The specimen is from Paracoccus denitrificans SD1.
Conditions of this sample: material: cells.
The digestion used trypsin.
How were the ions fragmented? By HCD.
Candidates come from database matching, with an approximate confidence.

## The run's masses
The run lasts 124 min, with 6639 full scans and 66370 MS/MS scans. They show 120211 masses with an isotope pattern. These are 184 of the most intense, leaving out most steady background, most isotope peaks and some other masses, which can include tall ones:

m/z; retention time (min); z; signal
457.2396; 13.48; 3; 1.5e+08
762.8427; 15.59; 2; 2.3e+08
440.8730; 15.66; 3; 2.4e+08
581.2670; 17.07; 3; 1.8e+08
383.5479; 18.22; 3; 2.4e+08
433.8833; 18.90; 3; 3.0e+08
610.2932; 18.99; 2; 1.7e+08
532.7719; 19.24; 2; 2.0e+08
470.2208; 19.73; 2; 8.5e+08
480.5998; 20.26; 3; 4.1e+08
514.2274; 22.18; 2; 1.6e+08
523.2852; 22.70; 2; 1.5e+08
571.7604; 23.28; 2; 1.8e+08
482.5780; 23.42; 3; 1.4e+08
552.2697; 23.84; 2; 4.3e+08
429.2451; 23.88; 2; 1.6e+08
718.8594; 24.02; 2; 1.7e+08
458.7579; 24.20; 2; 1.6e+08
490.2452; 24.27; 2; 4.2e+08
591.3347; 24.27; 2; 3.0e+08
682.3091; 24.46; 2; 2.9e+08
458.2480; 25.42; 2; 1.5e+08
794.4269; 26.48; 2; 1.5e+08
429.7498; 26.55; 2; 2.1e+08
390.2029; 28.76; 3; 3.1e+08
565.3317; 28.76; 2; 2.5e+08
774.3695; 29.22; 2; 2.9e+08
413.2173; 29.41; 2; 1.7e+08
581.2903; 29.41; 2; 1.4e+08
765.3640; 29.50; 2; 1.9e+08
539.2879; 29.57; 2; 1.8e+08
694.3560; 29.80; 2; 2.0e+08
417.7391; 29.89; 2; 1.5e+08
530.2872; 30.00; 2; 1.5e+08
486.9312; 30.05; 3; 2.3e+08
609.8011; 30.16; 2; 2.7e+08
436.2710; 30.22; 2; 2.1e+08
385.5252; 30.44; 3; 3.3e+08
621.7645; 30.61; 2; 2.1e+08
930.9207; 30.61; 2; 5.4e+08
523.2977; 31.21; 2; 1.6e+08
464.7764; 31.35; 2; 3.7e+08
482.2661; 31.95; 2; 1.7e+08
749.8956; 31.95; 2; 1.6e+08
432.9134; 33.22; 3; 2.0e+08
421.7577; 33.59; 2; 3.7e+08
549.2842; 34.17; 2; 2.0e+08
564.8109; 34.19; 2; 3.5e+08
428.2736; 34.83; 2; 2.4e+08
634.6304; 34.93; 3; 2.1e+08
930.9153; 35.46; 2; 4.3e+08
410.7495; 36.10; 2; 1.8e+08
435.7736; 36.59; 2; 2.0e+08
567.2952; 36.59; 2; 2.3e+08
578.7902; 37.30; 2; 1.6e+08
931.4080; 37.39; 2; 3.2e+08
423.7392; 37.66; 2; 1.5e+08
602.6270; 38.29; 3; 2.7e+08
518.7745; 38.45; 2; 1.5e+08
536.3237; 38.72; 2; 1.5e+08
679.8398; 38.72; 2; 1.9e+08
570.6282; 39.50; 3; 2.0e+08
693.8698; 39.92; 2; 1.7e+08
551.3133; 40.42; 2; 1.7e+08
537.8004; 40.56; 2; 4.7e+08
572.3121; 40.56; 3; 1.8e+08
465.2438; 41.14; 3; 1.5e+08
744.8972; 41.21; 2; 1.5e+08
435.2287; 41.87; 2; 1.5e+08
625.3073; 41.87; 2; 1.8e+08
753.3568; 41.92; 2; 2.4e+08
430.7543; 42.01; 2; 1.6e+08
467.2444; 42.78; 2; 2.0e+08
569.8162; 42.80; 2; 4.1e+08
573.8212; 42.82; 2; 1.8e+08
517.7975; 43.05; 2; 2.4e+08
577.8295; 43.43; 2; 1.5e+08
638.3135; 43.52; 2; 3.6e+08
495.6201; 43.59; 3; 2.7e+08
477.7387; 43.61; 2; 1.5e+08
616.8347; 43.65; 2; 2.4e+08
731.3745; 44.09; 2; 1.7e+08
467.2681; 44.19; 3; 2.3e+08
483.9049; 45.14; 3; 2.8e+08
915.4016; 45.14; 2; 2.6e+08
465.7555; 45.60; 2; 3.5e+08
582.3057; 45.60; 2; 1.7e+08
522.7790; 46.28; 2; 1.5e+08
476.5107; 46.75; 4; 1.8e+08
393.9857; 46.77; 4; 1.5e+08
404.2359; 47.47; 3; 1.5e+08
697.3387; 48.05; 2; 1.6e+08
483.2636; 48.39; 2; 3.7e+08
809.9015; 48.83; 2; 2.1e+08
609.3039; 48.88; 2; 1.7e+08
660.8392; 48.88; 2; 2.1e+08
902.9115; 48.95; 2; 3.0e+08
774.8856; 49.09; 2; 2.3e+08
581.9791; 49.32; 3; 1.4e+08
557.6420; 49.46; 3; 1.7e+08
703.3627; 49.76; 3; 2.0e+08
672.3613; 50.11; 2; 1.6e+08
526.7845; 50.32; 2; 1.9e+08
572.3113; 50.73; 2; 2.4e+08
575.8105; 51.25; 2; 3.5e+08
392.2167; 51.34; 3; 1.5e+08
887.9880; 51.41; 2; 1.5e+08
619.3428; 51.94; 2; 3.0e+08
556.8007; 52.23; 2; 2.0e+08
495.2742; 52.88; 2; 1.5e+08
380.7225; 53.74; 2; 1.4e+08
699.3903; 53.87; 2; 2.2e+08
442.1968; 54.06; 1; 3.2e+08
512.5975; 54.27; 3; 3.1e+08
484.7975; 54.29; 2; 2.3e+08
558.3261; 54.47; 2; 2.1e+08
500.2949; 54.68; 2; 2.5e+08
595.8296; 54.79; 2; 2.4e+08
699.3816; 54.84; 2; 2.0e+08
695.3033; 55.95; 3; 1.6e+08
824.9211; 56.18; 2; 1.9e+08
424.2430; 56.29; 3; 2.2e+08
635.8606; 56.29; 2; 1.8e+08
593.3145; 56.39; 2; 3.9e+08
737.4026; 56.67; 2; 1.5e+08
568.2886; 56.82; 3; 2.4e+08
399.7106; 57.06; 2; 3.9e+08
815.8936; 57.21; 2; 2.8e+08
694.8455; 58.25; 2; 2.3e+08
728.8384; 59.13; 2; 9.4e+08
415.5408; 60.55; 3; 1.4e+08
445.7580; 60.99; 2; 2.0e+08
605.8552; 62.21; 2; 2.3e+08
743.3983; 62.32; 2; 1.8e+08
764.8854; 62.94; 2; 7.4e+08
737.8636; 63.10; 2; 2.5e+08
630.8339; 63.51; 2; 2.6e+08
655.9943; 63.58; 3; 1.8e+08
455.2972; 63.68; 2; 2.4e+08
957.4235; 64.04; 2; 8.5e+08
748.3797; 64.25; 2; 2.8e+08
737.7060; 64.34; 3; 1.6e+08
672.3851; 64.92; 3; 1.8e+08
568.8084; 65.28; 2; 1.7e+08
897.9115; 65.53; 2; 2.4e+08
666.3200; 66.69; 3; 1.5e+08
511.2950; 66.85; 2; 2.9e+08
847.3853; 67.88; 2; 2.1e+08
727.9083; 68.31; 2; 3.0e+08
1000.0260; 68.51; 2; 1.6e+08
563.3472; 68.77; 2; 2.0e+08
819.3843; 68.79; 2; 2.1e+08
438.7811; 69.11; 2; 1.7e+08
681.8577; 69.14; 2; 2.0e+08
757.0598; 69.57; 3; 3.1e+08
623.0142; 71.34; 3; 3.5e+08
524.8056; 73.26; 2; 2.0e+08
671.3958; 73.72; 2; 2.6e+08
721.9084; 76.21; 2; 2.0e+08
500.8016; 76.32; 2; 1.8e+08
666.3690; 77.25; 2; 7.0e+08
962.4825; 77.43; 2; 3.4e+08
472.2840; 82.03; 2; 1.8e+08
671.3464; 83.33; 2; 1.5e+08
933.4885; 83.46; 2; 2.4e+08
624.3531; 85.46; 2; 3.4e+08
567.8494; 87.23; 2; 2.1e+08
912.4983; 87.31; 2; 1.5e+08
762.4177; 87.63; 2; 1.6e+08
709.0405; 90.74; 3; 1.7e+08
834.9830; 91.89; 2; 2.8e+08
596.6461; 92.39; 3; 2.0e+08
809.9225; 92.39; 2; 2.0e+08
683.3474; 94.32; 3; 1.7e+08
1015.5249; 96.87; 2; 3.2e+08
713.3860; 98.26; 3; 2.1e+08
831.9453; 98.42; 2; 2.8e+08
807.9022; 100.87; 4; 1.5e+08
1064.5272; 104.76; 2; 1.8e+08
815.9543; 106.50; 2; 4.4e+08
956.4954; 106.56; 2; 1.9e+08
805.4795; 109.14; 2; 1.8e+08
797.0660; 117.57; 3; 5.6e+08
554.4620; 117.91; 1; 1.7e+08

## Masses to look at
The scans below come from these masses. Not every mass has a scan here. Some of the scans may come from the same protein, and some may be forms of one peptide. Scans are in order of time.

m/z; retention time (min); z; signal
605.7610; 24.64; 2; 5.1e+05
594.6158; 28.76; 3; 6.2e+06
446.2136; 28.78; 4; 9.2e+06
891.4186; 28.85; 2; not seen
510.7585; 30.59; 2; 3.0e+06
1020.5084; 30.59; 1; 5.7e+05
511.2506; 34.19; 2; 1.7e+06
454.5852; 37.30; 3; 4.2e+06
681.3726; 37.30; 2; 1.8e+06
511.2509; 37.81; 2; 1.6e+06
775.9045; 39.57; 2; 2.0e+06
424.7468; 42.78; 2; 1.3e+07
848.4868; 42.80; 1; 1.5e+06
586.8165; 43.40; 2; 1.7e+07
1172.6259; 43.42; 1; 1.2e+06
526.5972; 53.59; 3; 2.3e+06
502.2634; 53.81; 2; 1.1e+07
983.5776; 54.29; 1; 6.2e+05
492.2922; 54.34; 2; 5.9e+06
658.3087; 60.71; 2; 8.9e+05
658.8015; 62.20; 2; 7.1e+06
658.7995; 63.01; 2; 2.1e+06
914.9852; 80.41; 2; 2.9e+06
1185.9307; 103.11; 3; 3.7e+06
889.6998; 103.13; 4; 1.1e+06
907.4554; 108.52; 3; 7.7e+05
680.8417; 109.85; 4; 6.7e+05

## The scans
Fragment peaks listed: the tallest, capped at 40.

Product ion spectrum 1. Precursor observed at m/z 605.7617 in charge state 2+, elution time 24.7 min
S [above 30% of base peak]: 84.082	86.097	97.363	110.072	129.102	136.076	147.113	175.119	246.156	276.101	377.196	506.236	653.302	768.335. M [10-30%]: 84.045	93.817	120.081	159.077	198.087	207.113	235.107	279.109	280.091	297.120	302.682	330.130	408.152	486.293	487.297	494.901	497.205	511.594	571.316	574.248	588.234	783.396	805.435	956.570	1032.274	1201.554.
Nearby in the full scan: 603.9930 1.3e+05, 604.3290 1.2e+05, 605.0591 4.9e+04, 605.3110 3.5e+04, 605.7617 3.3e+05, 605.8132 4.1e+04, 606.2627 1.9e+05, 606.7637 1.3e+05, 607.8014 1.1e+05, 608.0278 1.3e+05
Peak assignments: -
Plausible peptides: no confident match

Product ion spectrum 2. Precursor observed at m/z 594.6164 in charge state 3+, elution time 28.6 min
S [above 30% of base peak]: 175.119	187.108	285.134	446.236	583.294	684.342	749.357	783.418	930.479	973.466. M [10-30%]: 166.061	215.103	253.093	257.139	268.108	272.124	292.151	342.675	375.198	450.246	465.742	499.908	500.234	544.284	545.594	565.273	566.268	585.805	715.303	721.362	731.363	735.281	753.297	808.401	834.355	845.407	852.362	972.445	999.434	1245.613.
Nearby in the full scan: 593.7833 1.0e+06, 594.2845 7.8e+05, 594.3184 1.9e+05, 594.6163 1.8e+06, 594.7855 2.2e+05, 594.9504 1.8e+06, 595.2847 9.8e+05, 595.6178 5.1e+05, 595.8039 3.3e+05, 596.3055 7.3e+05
Peak assignments: 175.119 (y1 +R); 375.198 (y3 +AE); 446.236 (y4 +A); 583.294 (y5 +H); 292.151 (y5++); 684.342 (y6 +T); 342.675 (y6++); 783.418 (y7 +V); 930.479 (y8 +F); 465.742 (y8++); 1245.613 (y11 +DTV); 749.357 (y13++ +HD); 499.908 (y13+++); 545.594 (y14+++ +H); 285.134 (b2 +FH); 753.297 (b6); 852.362 (b7 +V); 999.434 (b8 +F); 566.268 (y5-NH3); 735.281 (b6-H2O); 834.355 (b7-H2O); 257.139 (a2); 253.093 (internal HD); 272.124 (internal AAE)
Plausible peptides:
1. FHHDDTVFVTHAAER [99%]

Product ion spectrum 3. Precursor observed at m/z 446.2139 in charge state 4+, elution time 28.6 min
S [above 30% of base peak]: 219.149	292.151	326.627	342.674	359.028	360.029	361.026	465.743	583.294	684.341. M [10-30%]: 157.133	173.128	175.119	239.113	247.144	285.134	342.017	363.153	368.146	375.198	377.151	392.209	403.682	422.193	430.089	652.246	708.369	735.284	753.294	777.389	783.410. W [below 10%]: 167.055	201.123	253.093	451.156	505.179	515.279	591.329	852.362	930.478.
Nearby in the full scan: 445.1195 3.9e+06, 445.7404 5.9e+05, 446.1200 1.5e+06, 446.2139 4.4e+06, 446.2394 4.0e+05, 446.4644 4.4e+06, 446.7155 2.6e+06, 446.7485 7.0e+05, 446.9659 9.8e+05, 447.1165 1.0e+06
Same neutral mass as scan 2, in a different charge state and at about the same time. Recurring here: scan 2's y3, y5, y5++, y6, y6++, y7, y8 and y8++.
Peak assignments: 175.119 (y1 +R); 375.198 (y3 +AE); 583.294 (y5 +HA); 292.151 (y5++); 684.341 (y6 +T); 342.674 (y6++); 783.410 (y7 +V); 392.209 (y7++); 930.478 (y8 +F); 465.743 (y8++); 515.279 (y9++ +V); 285.134 (b2 +FH); 422.193 (b3 +H); 652.246 (b5 +DD); 326.627 (b5++); 753.294 (b6 +T); 377.151 (b6++); 852.362 (b7 +V); 735.284 (b6-H2O); 368.146 (b6-H2O++); 173.128 (internal TV-CO); 201.123 (internal TV); 219.149 (internal VF-CO); 239.113 (internal TH); 247.144 (internal VF); 253.093 (internal HD); 505.179 (internal HHDD)
Plausible peptides:
1. FHHDDTVFVTHAAER [99%]

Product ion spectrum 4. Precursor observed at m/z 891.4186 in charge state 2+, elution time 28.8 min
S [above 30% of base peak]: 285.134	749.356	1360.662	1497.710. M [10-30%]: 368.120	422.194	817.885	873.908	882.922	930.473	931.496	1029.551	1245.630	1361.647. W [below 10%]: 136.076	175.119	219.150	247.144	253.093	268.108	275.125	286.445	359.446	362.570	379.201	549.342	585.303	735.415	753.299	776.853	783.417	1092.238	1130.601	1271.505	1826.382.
The same neutral mass as scan 3, in a different charge state and at about the same time. The peaks in common include scan 3's b2, b3, b6, y1, y7 and y8.
Peak assignments: 175.119 (y1 +R); 783.417 (y7); 930.473 (y8 +F); 1029.551 (y9 +V); 1130.601 (y10 +T); 1245.630 (y11 +D); 1360.662 (y12 +D); 1497.710 (y13 +H); 749.356 (y13++); 817.885 (y14++ +H); 285.134 (b2 +FH); 422.194 (b3 +H); 753.299 (b6 +DDT); 882.922 (p-NH3++); 219.150 (internal VF-CO); 247.144 (internal VF); 253.093 (internal HD); 275.125 (internal HH); 368.120 (internal HDD)
Plausible peptides:
1. FHHDDTVFVTHAAER [99%]

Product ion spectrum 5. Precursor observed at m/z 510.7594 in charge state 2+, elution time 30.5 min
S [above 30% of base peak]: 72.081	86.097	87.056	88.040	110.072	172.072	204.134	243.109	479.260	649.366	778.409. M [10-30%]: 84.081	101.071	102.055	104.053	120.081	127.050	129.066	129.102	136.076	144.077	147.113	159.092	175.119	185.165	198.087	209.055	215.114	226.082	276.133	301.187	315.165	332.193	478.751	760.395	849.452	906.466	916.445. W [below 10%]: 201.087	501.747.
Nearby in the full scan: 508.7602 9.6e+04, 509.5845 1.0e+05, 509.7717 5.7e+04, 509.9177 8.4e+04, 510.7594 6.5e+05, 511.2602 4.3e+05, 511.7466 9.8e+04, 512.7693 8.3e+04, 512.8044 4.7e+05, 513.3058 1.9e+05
Peak assignments: 147.113 (y1 +K); 204.134 (y2 +G); 332.193 (y3 +Q); 479.260 (y4 +F); 649.366 (y6 +GI); 778.409 (y7 +E); 849.452 (y8 +A); 906.466 (y9 +G); 172.072 (b2 +NG); 243.109 (b3 +A); 129.102 (y1-H2O); 315.165 (y3-NH3); 760.395 (y7-H2O); 226.082 (b3-NH3); 87.056 (a1); 144.077 (a2); 215.114 (a3); 129.066 (internal GA); 201.087 (internal AE); 276.133 (internal FQ); 84.081 (imm K-NH3); 86.097 (imm L/I); 101.071 (imm Q); 102.055 (imm E); 120.081 (imm F)
Plausible peptides:
1. NGAEGIFQGK [99%]

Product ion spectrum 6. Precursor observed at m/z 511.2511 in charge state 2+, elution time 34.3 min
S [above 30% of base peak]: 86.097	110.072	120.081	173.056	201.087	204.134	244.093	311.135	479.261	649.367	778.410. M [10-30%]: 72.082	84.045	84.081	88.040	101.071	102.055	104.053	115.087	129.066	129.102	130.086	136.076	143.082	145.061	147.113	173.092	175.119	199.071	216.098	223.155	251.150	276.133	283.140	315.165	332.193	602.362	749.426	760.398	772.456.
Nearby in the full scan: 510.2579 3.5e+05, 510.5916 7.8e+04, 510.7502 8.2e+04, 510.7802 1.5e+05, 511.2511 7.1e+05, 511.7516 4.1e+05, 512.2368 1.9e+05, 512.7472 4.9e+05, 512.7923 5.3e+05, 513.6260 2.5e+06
Against scan 5, this peptide measures about 0.98 Da heavier. The peaks in common include that scan's y1, y2, y3, y4, y6 and y7. Moved by the same mass: that scan's b2 to 173.056, b3 to 244.093.
Peak assignments: 147.113 (y1 +K); 204.134 (y2 +G); 332.193 (y3 +Q); 479.261 (y4 +F); 649.367 (y6 +GI); 778.410 (y7 +E); 173.056 (b2 +N(+0.98)G); 244.093 (b3 +A); 129.102 (y1-H2O); 130.086 (y1-NH3); 315.165 (y3-NH3); 760.398 (y7-H2O); 88.040 (a1); 145.061 (a2); 216.098 (a3); 129.066 (internal GA); 173.092 (internal AE-CO); 201.087 (internal AE); 276.133 (internal FQ); 84.045 (imm E-H2O); 84.081 (imm K-NH3); 86.097 (imm L/I); 101.071 (imm Q); 102.055 (imm E); 120.081 (imm F)
Plausible peptides:
1. N(+0.98)GAEGIFQGK [98%]

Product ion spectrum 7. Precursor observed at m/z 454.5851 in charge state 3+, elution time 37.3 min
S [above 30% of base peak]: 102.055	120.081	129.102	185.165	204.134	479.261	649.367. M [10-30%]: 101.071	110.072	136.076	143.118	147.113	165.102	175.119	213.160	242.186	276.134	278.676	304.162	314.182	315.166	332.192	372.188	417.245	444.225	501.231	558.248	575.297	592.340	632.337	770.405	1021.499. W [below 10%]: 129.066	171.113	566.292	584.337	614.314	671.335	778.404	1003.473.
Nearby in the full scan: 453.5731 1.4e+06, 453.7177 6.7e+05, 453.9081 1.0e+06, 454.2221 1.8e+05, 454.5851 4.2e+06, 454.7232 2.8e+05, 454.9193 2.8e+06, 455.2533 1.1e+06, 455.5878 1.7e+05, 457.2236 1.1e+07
Relative to scan 6, the neutral mass is about 340.25 Da heavier. Shared peaks include that scan's y1, y2, y3, y4, y6 and y7. Moved by the same mass: that scan's b3 to 584.337 (b6 here).
Peak assignments: 147.113 (y1 +K); 204.134 (y2 +G); 332.192 (y3 +Q); 479.261 (y4 +F); 592.340 (y5 +I); 649.367 (y6 +G); 778.404 (y7 +E); 1021.499 (y10 +N(+0.98)GA); 575.297 (y11++ +K); 213.160 (b2 +VL); 584.337 (b6); 770.405 (b8 +EG); 129.102 (y1-H2O); 314.182 (y3-H2O); 315.166 (y3-NH3); 632.337 (y6-NH3); 566.292 (y11-H2O++); 185.165 (a2); 129.066 (internal GA); 143.118 (internal GI-CO); 171.113 (internal GI); 242.186 (internal LK); 276.134 (internal FQ); 372.188 (internal KN(+0.98)GA); 101.071 (imm Q); 102.055 (imm E); 120.081 (imm F)
Plausible peptides:
1. VLKN(+0.98)GAEGIFQGK [95%]

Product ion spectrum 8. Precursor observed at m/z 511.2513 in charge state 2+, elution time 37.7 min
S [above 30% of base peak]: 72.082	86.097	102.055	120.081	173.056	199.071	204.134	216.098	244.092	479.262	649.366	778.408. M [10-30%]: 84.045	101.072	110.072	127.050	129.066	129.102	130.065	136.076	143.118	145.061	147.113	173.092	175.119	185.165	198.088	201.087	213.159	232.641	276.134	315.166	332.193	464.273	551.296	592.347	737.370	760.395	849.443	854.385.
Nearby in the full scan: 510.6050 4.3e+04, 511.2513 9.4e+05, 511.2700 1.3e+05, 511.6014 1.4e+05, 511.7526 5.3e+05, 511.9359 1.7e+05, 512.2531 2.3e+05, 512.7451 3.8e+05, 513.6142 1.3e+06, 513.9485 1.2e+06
The same precursor as scan 6, but 3 min later. Recurring here: scan 6's b2, b3, y1, y2, y3, y4, y6 and y7.
Peak assignments: 147.113 (y1 +K); 204.134 (y2 +G); 332.193 (y3 +Q); 479.262 (y4 +F); 592.347 (y5 +I); 649.366 (y6 +G); 778.408 (y7 +E); 849.443 (y8 +A); 173.056 (b2 +N(+0.98)G); 244.092 (b3 +A); 129.102 (y1-H2O); 315.166 (y3-NH3); 760.395 (y7-H2O); 145.061 (a2); 216.098 (a3); 129.066 (internal GA); 173.092 (internal AE-CO); 201.087 (internal AE); 276.134 (internal FQ); 84.045 (imm E-H2O); 86.097 (imm L/I); 101.072 (imm Q); 102.055 (imm E); 120.081 (imm F)
Plausible peptides:
1. N(+0.98)GAEGIFQGK [95%]

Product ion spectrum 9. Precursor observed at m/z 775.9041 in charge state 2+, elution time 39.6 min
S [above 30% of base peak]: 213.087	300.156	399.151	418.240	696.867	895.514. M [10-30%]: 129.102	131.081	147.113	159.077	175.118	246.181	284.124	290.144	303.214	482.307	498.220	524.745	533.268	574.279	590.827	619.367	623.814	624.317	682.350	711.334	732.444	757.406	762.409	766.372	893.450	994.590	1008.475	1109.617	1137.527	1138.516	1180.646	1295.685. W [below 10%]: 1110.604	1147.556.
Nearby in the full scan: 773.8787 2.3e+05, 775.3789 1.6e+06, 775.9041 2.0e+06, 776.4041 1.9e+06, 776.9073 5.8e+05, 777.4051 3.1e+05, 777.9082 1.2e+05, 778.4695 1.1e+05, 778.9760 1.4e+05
Peak assignments: 147.113 (y1 +K); 246.181 (y2 +V); 482.307 (y4 +HV); 619.367 (y5 +H); 732.444 (y6 +L); 895.514 (y7 +Y); 994.590 (y8 +V); 1109.617 (y9 +D); 1180.646 (y10 +A); 590.827 (y10++); 1295.685 (y11 +D); 696.867 (y12++ +P); 159.077 (b2 +SA); 129.102 (y1-H2O); 131.081 (a2); 213.087 (internal PD); 284.124 (internal APD); 399.151 (internal PDAD); 498.220 (internal PDADV)
Plausible peptides:
1. SAPDADVYLHHVVK [99%]

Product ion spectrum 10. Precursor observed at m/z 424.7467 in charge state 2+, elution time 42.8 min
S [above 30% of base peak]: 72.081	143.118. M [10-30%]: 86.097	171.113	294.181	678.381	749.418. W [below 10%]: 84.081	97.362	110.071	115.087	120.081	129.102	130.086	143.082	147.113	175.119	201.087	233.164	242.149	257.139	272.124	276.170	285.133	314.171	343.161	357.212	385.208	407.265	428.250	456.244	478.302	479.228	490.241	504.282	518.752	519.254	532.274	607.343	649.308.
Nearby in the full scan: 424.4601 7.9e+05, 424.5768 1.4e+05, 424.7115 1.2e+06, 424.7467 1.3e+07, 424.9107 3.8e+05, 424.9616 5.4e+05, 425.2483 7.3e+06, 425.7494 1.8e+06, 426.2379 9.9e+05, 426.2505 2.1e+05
Peak assignments: 147.113 (y1 +K); 294.181 (y2 +F); 407.265 (y3 +L); 478.302 (y4 +A); 607.343 (y5 +E); 678.381 (y6 +A); 749.418 (y7 +A); 171.113 (b2 +VA); 242.149 (b3 +A); 129.102 (y1-H2O); 130.086 (y1-NH3); 276.170 (y2-H2O); 143.118 (a2); 115.087 (internal AA-CO); 143.082 (internal AA); 201.087 (internal AE); 272.124 (internal AAE); 314.171 (internal EAL); 343.161 (internal AAEA); 385.208 (internal AEAL); 72.081 (imm V); 84.081 (imm K-NH3); 86.097 (imm L/I); 120.081 (imm F)
Plausible peptides:
1. VAAEALFK [99%]

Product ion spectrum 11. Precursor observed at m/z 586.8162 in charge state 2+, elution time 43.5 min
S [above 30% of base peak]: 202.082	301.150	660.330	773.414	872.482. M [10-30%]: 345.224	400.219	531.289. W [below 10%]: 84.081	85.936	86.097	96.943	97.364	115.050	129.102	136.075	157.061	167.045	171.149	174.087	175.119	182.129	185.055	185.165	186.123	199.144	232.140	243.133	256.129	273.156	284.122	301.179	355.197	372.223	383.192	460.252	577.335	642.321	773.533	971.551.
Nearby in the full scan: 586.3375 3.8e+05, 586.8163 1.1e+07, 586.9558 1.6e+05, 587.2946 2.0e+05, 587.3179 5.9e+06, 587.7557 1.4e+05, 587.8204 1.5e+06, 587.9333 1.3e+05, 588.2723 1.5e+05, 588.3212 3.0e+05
Peak assignments: 175.119 (y1 +R); 232.140 (y2 +G); 345.224 (y3 +L); 460.252 (y4 +D); 531.289 (y5 +A); 660.330 (y6 +E); 773.414 (y7 +I); 872.482 (y8 +V); 971.551 (y9 +V); 202.082 (b2 +SN); 301.150 (b3 +V); 400.219 (b4 +V); 642.321 (y6-H2O); 185.055 (b2-NH3); 284.122 (b3-NH3); 383.192 (b4-NH3); 174.087 (a2); 273.156 (a3); 372.223 (a4); 171.149 (internal VV-CO); 199.144 (internal VV); 243.133 (internal IE); 86.097 (imm L/I)
Plausible peptides:
1. SNVVIEADLGR [99%]

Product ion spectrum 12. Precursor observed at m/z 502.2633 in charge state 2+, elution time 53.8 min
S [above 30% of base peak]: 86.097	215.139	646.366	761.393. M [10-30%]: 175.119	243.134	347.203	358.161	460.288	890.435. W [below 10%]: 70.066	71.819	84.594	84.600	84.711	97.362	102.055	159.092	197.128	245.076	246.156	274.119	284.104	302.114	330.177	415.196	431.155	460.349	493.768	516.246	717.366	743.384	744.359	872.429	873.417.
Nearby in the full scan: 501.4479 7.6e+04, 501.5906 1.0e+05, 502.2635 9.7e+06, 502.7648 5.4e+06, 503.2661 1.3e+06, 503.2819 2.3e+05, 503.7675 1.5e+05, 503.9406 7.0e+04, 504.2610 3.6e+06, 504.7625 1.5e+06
Peak assignments: 175.119 (y1 +R); 246.156 (y2 +A); 347.203 (y3 +T); 460.288 (y4 +L); 646.366 (y5 +W); 761.393 (y6 +D); 890.435 (y7 +E); 243.134 (b2 +LE); 358.161 (b3 +D); 330.177 (y3-NH3); 743.384 (y6-H2O); 872.429 (y7-H2O); 873.417 (y7-NH3); 215.139 (a2); 245.076 (internal ED); 274.119 (internal DW-CO); 302.114 (internal DW); 415.196 (internal DWL); 431.155 (internal EDW); 516.246 (internal DWLT); 86.097 (imm L/I); 102.055 (imm E); 159.092 (imm W)
Plausible peptides:
1. LEDWLTAR [99%]

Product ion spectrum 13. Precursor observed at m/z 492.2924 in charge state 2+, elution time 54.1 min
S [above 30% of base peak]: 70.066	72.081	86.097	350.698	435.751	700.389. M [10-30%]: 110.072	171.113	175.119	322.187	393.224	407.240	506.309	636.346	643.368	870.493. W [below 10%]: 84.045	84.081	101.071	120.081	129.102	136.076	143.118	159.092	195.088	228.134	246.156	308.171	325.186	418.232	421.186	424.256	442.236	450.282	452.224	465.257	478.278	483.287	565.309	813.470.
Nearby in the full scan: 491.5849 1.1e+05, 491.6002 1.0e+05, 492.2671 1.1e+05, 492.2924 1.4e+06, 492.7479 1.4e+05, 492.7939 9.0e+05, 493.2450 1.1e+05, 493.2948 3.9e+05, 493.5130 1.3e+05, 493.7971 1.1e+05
Peak assignments: 175.119 (y1 +R); 246.156 (y2 +A); 393.224 (y3 +F); 506.309 (y4 +I); 643.368 (y5 +H); 322.187 (y5++); 700.389 (y6 +G); 350.698 (y6++); 813.470 (y7 +L); 407.240 (y7++); 870.493 (y8 +G); 435.751 (y8++); 171.113 (b2 +LG); 478.278 (b5 +LGH); 143.118 (a2); 450.282 (a5); 483.287 (p-H2O++); 195.088 (internal GH); 228.134 (internal GLG); 308.171 (internal LGH); 86.097 (imm L/I); 110.072 (imm H); 120.081 (imm F)
Plausible peptides:
1. LGLGHIFAR [99%]

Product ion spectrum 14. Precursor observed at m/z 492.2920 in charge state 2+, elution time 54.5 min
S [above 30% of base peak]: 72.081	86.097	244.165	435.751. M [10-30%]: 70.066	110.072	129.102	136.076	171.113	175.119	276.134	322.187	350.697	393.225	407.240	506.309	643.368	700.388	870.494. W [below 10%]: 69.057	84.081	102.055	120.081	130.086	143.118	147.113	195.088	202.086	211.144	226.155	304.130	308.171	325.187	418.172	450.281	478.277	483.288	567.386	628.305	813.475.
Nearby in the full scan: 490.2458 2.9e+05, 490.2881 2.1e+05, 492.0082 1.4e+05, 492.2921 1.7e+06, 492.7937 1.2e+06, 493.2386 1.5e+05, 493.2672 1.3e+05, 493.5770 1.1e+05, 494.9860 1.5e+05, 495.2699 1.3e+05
Same precursor as scan 13 and at about the same time. The peaks in common include scan 13's y5, y5++, y6, y6++, y7, y7++, y8 and y8++.
Peak assignments: 175.119 (y1 +R); 393.225 (y3 +FA); 506.309 (y4 +I); 643.368 (y5 +H); 322.187 (y5++); 700.388 (y6 +G); 350.697 (y6++); 813.475 (y7 +L); 407.240 (y7++); 870.494 (y8 +G); 435.751 (y8++); 171.113 (b2 +LG); 478.277 (b5 +LGH); 143.118 (a2); 450.281 (a5); 483.288 (p-H2O++); 195.088 (internal GH); 308.171 (internal LGH); 86.097 (imm L/I); 110.072 (imm H); 120.081 (imm F)
Plausible peptides:
1. LGLGHIFAR [99%]

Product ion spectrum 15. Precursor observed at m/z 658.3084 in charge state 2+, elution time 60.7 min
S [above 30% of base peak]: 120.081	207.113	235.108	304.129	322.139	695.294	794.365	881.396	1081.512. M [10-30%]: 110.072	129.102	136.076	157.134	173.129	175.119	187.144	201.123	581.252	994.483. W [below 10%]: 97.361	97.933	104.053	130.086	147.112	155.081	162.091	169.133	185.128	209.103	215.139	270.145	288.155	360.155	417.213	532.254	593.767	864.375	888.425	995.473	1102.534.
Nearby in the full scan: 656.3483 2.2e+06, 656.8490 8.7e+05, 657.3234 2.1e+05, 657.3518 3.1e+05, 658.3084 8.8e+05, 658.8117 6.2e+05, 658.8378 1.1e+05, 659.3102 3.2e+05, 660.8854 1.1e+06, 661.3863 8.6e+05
Peak assignments: 175.119 (y1 +R); 581.252 (y5); 695.294 (y6 +N); 794.365 (y7 +V); 881.396 (y8 +S); 994.483 (y9 +L); 1081.512 (y10 +S); 235.108 (b2 +SF); 322.139 (b3 +S); 864.375 (y8-NH3); 532.254 (y10-H2O++); 304.129 (b3-H2O); 417.213 (b4-H2O); 207.113 (a2); 173.129 (internal SL-CO); 201.123 (internal SL); 270.145 (internal SLS-H2O); 288.155 (internal SLS); 104.053 (imm M); 120.081 (imm F)
Plausible peptides:
1. SFSLSVNGSMMR [99%]

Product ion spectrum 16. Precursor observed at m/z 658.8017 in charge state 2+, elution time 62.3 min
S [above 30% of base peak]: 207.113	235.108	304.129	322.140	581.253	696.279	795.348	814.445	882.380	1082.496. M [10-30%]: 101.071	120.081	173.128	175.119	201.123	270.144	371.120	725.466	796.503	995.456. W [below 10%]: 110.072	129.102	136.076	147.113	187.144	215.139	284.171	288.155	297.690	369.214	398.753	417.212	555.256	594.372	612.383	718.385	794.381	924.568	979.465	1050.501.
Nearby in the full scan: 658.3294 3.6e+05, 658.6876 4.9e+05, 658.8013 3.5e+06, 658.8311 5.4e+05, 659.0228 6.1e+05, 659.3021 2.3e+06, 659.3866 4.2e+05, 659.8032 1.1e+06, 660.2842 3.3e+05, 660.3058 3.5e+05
Relative to scan 15, the neutral mass is about 0.99 Da heavier. Shared peaks include scan 15's b2, b3, y1 and y5. Shifted by that mass: that scan's y6 to 696.279, y7 to 795.348, y8 to 882.380, y9 to 995.456, y10 to 1082.496.
Peak assignments: 175.119 (y1 +R); 581.253 (y5); 696.279 (y6 +N(+0.98)); 795.348 (y7 +V); 882.380 (y8 +S); 995.456 (y9 +L); 1082.496 (y10 +S); 235.108 (b2 +SF); 322.140 (b3 +S); 304.129 (b3-H2O); 417.212 (b4-H2O); 207.113 (a2); 173.128 (internal SL-CO); 201.123 (internal SL); 270.144 (internal SLS-H2O); 288.155 (internal SLS); 120.081 (imm F)
Plausible peptides:
1. SFSLSVN(+0.98)GSMMR [99%]

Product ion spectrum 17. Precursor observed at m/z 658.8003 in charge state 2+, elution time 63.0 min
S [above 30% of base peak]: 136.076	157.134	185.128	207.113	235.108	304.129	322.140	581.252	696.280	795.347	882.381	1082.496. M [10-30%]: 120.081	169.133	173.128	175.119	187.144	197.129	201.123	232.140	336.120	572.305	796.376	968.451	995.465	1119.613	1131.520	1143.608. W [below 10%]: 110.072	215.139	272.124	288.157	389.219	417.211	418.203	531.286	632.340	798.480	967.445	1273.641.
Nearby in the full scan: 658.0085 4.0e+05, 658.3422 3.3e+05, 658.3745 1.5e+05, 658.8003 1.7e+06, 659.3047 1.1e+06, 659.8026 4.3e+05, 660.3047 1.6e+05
The same precursor as scan 16. The peaks in common include that scan's b3, y1, y5, y6, y7, y8, y9 and y10.
Peak assignments: 175.119 (y1 +R); 581.252 (y5); 696.280 (y6 +N(+0.98)); 795.347 (y7 +V); 882.381 (y8 +S); 995.465 (y9 +L); 1082.496 (y10 +S); 235.108 (b2 +SF); 322.140 (b3 +S); 304.129 (b3-H2O); 417.211 (b4-H2O); 207.113 (a2); 173.128 (internal SL-CO); 201.123 (internal SL); 272.124 (internal VN(+0.98)G); 288.157 (internal SLS); 120.081 (imm F)
Plausible peptides:
1. SFSLSVN(+0.98)GSMMR [99%]

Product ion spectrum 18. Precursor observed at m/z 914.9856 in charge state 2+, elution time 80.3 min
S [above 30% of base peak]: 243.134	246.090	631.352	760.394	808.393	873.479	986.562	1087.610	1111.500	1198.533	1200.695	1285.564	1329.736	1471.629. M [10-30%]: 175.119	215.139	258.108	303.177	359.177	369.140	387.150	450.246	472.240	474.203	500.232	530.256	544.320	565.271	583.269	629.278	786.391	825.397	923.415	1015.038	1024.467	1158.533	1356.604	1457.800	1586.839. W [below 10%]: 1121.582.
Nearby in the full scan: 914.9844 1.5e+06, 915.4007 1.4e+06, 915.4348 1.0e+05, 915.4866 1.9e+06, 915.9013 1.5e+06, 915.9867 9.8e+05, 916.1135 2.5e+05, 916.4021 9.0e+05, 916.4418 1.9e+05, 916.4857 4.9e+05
Peak assignments: 175.119 (y1 +R); 303.177 (y3 +GA); 544.320 (y6 +GAI); 631.352 (y7 +S); 760.394 (y8 +E); 873.479 (y9 +L); 986.562 (y10 +L); 1087.610 (y11 +T); 1200.695 (y12 +L); 1329.736 (y13 +E); 1457.800 (y15 +GA); 1586.839 (y16 +E); 243.134 (b2 +LE); 500.232 (b5 +EGA); 629.278 (b6 +E); 825.397 (b8-H2O); 215.139 (a2); 472.240 (a5); 258.108 (internal EGA); 387.150 (internal EEGA)
Plausible peptides:
1. LEEGAELTLLESGAIGAR [99%]
Apparently also in the isolation window: MNIDASSSTDSGVDFGAR [z=2] - 246.090 (b2); 359.177 (b3); 450.246 (y4); 474.203 (b4); 565.271 (y5); 808.393 (y8); 923.415 (y9); 1024.467 (y10); 1111.500 (y11); 1198.533 (y12); 1285.564 (y13); 1356.604 (y14); 1471.629 (y15)

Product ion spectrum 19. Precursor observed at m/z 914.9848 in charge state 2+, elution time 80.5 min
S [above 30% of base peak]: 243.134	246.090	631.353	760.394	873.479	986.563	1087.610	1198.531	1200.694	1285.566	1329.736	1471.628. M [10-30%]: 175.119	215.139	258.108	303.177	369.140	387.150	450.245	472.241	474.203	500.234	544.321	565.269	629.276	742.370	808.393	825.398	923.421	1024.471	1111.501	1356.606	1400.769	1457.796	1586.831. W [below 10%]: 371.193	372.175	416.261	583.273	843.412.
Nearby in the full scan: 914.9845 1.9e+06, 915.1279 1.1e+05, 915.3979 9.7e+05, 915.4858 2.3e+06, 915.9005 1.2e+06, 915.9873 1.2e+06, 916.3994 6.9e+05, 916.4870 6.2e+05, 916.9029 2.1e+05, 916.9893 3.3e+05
The same precursor as scan 18 and at about the same time. The peaks in common include that scan's y8, y9, y10, y11, y12, y13, y15 and y16.
Peak assignments: 175.119 (y1 +R); 303.177 (y3 +GA); 416.261 (y4 +I); 544.321 (y6 +GA); 631.353 (y7 +S); 760.394 (y8 +E); 873.479 (y9 +L); 986.563 (y10 +L); 1087.610 (y11 +T); 1200.694 (y12 +L); 1329.736 (y13 +E); 1400.769 (y14 +A); 1457.796 (y15 +G); 1586.831 (y16 +E); 243.134 (b2 +LE); 372.175 (b3 +E); 500.234 (b5 +GA); 629.276 (b6 +E); 843.412 (b8 +LT); 825.398 (b8-H2O); 215.139 (a2); 472.241 (a5); 258.108 (internal EGA); 371.193 (internal GAEL); 387.150 (internal EEGA)
Plausible peptides:
1. LEEGAELTLLESGAIGAR [99%]
Apparently also in the isolation window: MNIDASSSTDSGVDFGAR [z=2] - 246.090 (b2); 450.245 (y4); 474.203 (b4); 565.269 (y5); 808.393 (y8); 923.421 (y9); 1024.471 (y10); 1111.501 (y11); 1198.531 (y12); 1285.566 (y13); 1356.606 (y14); 1471.628 (y15)

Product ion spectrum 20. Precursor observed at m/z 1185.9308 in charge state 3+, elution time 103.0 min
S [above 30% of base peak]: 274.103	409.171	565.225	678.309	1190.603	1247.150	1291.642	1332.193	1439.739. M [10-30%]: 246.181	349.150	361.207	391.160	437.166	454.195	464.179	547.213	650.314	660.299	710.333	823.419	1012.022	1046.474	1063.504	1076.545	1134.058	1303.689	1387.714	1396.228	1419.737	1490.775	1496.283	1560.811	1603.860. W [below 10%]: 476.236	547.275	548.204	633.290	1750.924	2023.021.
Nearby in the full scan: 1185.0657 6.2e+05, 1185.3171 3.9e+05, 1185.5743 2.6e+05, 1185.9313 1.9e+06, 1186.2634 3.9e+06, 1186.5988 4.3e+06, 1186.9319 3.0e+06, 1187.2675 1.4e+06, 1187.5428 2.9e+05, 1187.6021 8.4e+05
Peak assignments: 246.181 (y2 +VK); 361.207 (y3 +D); 476.236 (y4 +D); 547.275 (y5 +A); 710.333 (y6 +Y); 823.419 (y7 +I); 1291.642 (y11); 1419.737 (y12 +K); 1490.775 (y13 +A); 1603.860 (y14 +L); 1750.924 (y15 +F); 2023.021 (y18 +GSQ); 1012.022 (y18++); 1076.545 (y19++ +E); 1134.058 (y20++ +D); 1190.603 (y21++ +L); 1247.150 (y22++ +L); 1303.689 (y23++ +L); 1332.193 (y24++ +G); 1396.228 (y25++ +Q); 1439.739 (y26++ +S); 1496.283 (y27++ +I); 274.103 (b3 +TDG); 437.166 (b4 +Y); 565.225 (b5 +Q); 678.309 (b6 +I); 1063.504 (b10); 1387.714 (y25-NH3++); 547.213 (b5-H2O); 548.204 (b5-NH3); 660.299 (b6-H2O); 1046.474 (b10-NH3); 409.171 (a4); 650.314 (a6); 349.150 (internal GYQ); 464.179 (internal DGYQ)
Plausible peptides:
1. TDGYQISQGLLLDEGSQFLAKPELEIYADDVK [99%]

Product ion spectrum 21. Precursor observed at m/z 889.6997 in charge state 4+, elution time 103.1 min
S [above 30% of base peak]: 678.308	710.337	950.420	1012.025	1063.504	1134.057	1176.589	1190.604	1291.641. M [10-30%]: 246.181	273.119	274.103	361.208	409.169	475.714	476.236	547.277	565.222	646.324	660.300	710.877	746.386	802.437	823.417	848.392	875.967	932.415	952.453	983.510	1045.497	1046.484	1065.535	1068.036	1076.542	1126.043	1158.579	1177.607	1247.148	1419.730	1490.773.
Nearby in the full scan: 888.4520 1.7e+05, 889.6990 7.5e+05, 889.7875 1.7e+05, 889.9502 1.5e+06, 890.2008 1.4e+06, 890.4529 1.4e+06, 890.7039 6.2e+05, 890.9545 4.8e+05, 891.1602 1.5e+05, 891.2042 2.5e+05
Same neutral mass as scan 20, in a different charge state and at about the same time. The peaks in common include that scan's y11, y12, y13, y18++, y19++, y20++, y21++ and y22++.
Peak assignments: 246.181 (y2 +VK); 361.208 (y3 +D); 476.236 (y4 +D); 547.277 (y5 +A); 710.337 (y6 +Y); 823.417 (y7 +I); 952.453 (y8 +E); 1065.535 (y9 +L); 1291.641 (y11 +PE); 646.324 (y11++); 1419.730 (y12 +K); 1490.773 (y13 +A); 802.437 (y14++ +L); 875.967 (y15++ +F); 983.510 (y17++ +SQ); 1012.025 (y18++ +G); 1076.542 (y19++ +E); 1134.057 (y20++ +D); 1190.604 (y21++ +L); 1247.148 (y22++ +L); 274.103 (b3 +TDG); 565.222 (b5 +YQ); 678.308 (b6 +I); 950.420 (b9 +SQG); 1063.504 (b10 +L); 1176.589 (b11 +L); 1068.036 (y19-NH3++); 660.300 (b6-H2O); 932.415 (b9-H2O); 1045.497 (b10-H2O); 1046.484 (b10-NH3); 1158.579 (b11-H2O); 273.119 (internal SQG)
Plausible peptides:
1. TDGYQISQGLLLDEGSQFLAKPELEIYADDVK [99%]

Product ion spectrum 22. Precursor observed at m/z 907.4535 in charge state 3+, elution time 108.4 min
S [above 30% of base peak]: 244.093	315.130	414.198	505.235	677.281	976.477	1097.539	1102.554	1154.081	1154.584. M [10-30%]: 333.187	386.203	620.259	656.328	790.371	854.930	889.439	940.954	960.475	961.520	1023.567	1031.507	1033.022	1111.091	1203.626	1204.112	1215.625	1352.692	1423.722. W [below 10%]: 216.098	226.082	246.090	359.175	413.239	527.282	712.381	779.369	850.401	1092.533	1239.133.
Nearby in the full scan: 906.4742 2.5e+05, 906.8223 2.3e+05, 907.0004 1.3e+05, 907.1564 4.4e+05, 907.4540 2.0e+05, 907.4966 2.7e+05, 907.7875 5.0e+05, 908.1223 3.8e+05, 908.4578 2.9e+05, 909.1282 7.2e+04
Peak assignments: 333.187 (y3 +TGR); 505.235 (y5 +GD); 620.259 (y6 +D); 677.281 (y7 +G); 790.371 (y8 +L); 889.439 (y9 +V); 960.475 (y10 +A); 1031.507 (y11 +A); 1102.554 (y12 +A); 1215.625 (y13 +I); 1352.692 (y14 +H); 1423.722 (y15 +A); 712.381 (y15++); 854.930 (y18++ +DAV); 940.954 (y20++ +GD); 976.477 (y21++ +A); 1033.022 (y22++ +I); 1097.539 (y23++ +E); 1154.081 (y24++ +I); 1203.626 (y25++ +V); 1239.133 (y26++ +A); 244.093 (b2 +NE); 315.130 (b3 +A); 414.198 (b4 +V); 527.282 (b5 +I); 656.328 (b6 +E); 226.082 (b2-H2O); 216.098 (a2); 386.203 (a4); 413.239 (internal EAVI); 1154.584 (y24++ M+1)
Plausible peptides:
1. NEAVIEIAGDDAVAHIAAAVLGDGDTGR [99%]

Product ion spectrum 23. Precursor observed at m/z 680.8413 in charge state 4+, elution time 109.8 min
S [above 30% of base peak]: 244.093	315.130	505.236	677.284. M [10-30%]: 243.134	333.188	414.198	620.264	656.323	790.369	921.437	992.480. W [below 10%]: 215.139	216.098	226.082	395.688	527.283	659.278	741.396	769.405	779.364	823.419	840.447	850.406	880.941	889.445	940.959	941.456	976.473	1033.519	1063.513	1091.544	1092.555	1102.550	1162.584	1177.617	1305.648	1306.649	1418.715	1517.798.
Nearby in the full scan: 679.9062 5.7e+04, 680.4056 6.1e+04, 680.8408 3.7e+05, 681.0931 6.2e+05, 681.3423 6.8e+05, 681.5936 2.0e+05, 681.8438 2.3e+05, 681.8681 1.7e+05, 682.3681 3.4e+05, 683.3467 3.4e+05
Same neutral mass as scan 22, at another charge. Shared peaks include scan 22's y5, y6, y7, y8, y9, y12, y20++ and y21++.
Peak assignments: 333.188 (y3 +TGR); 505.236 (y5 +GD); 620.264 (y6 +D); 677.284 (y7 +G); 790.369 (y8 +L); 395.688 (y8++); 889.445 (y9 +V); 1102.550 (y12 +AAA); 940.959 (y20++); 976.473 (y21++ +A); 244.093 (b2 +NE); 315.130 (b3 +A); 414.198 (b4 +V); 527.283 (b5 +I); 656.323 (b6 +E); 769.405 (b7 +I); 840.447 (b8 +A); 880.941 (b18++); 659.278 (y7-H2O); 226.082 (b2-H2O); 823.419 (b8-NH3); 216.098 (a2); 215.139 (internal IE-CO); 243.134 (internal IE); 941.456 (y20++ M+1)
Plausible peptides:
1. NEAVIEIAGDDAVAHIAAAVLGDGDTGR [99%]

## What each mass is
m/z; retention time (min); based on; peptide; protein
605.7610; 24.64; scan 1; unknown; -
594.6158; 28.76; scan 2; FHHDDTVFVTHAAER; SufBD protein (A1B939)
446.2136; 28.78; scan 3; FHHDDTVFVTHAAER; SufBD protein (A1B939)
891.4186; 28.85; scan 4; FHHDDTVFVTHAAER; SufBD protein (A1B939)
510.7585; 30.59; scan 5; NGAEGIFQGK; SufBD protein (A1B939)
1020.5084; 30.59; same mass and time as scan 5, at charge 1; NGAEGIFQGK; SufBD protein (A1B939)
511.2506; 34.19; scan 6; N(+0.98)GAEGIFQGK; SufBD protein (A1B939)
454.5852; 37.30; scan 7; VLKN(+0.98)GAEGIFQGK; SufBD protein (A1B939)
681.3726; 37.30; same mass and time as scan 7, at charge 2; VLKN(+0.98)GAEGIFQGK; SufBD protein (A1B939)
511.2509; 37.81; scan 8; N(+0.98)GAEGIFQGK; SufBD protein (A1B939)
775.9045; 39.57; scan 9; SAPDADVYLHHVVK; SufBD protein (A1B939)
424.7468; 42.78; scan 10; VAAEALFK; SufBD protein (A1B939)
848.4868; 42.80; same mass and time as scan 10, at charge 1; VAAEALFK; SufBD protein (A1B939)
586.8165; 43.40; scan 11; SNVVIEADLGR; SufBD protein (A1B939)
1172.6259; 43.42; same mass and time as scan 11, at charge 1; SNVVIEADLGR; SufBD protein (A1B939)
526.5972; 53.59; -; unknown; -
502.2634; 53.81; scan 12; LEDWLTAR; SufBD protein (A1B939)
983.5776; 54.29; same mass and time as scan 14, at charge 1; LGLGHIFAR; SufBD protein (A1B939)
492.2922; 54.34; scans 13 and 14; LGLGHIFAR; SufBD protein (A1B939)
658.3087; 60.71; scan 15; SFSLSVNGSMMR; SufBD protein (A1B939)
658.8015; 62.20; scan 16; SFSLSVN(+0.98)GSMMR; SufBD protein (A1B939)
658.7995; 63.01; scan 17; SFSLSVN(+0.98)GSMMR; SufBD protein (A1B939)
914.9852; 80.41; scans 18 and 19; LEEGAELTLLESGAIGAR; SufBD protein (A1B939)
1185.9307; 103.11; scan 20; TDGYQISQGLLLDEGSQFLAKPELEIYADDVK; SufBD protein (A1B939)
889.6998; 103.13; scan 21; TDGYQISQGLLLDEGSQFLAKPELEIYADDVK; SufBD protein (A1B939)
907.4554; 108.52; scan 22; NEAVIEIAGDDAVAHIAAAVLGDGDTGR; SufBD protein (A1B939)
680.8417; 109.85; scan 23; NEAVIEIAGDDAVAHIAAAVLGDGDTGR; SufBD protein (A1B939)

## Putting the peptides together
- Scans 2, 3, 4, 5, 6, 7, 8, 9, 10, 11, 12, 13, 14, 15, 16, 17, 18, 19, 20, 21, 22 and 23: 12 peptides of SufBD protein (Pden_3967, A1B939). These scans cover residues 184-226, 243-314, 324-336, 346-377 and 434-441 of its 448 residues.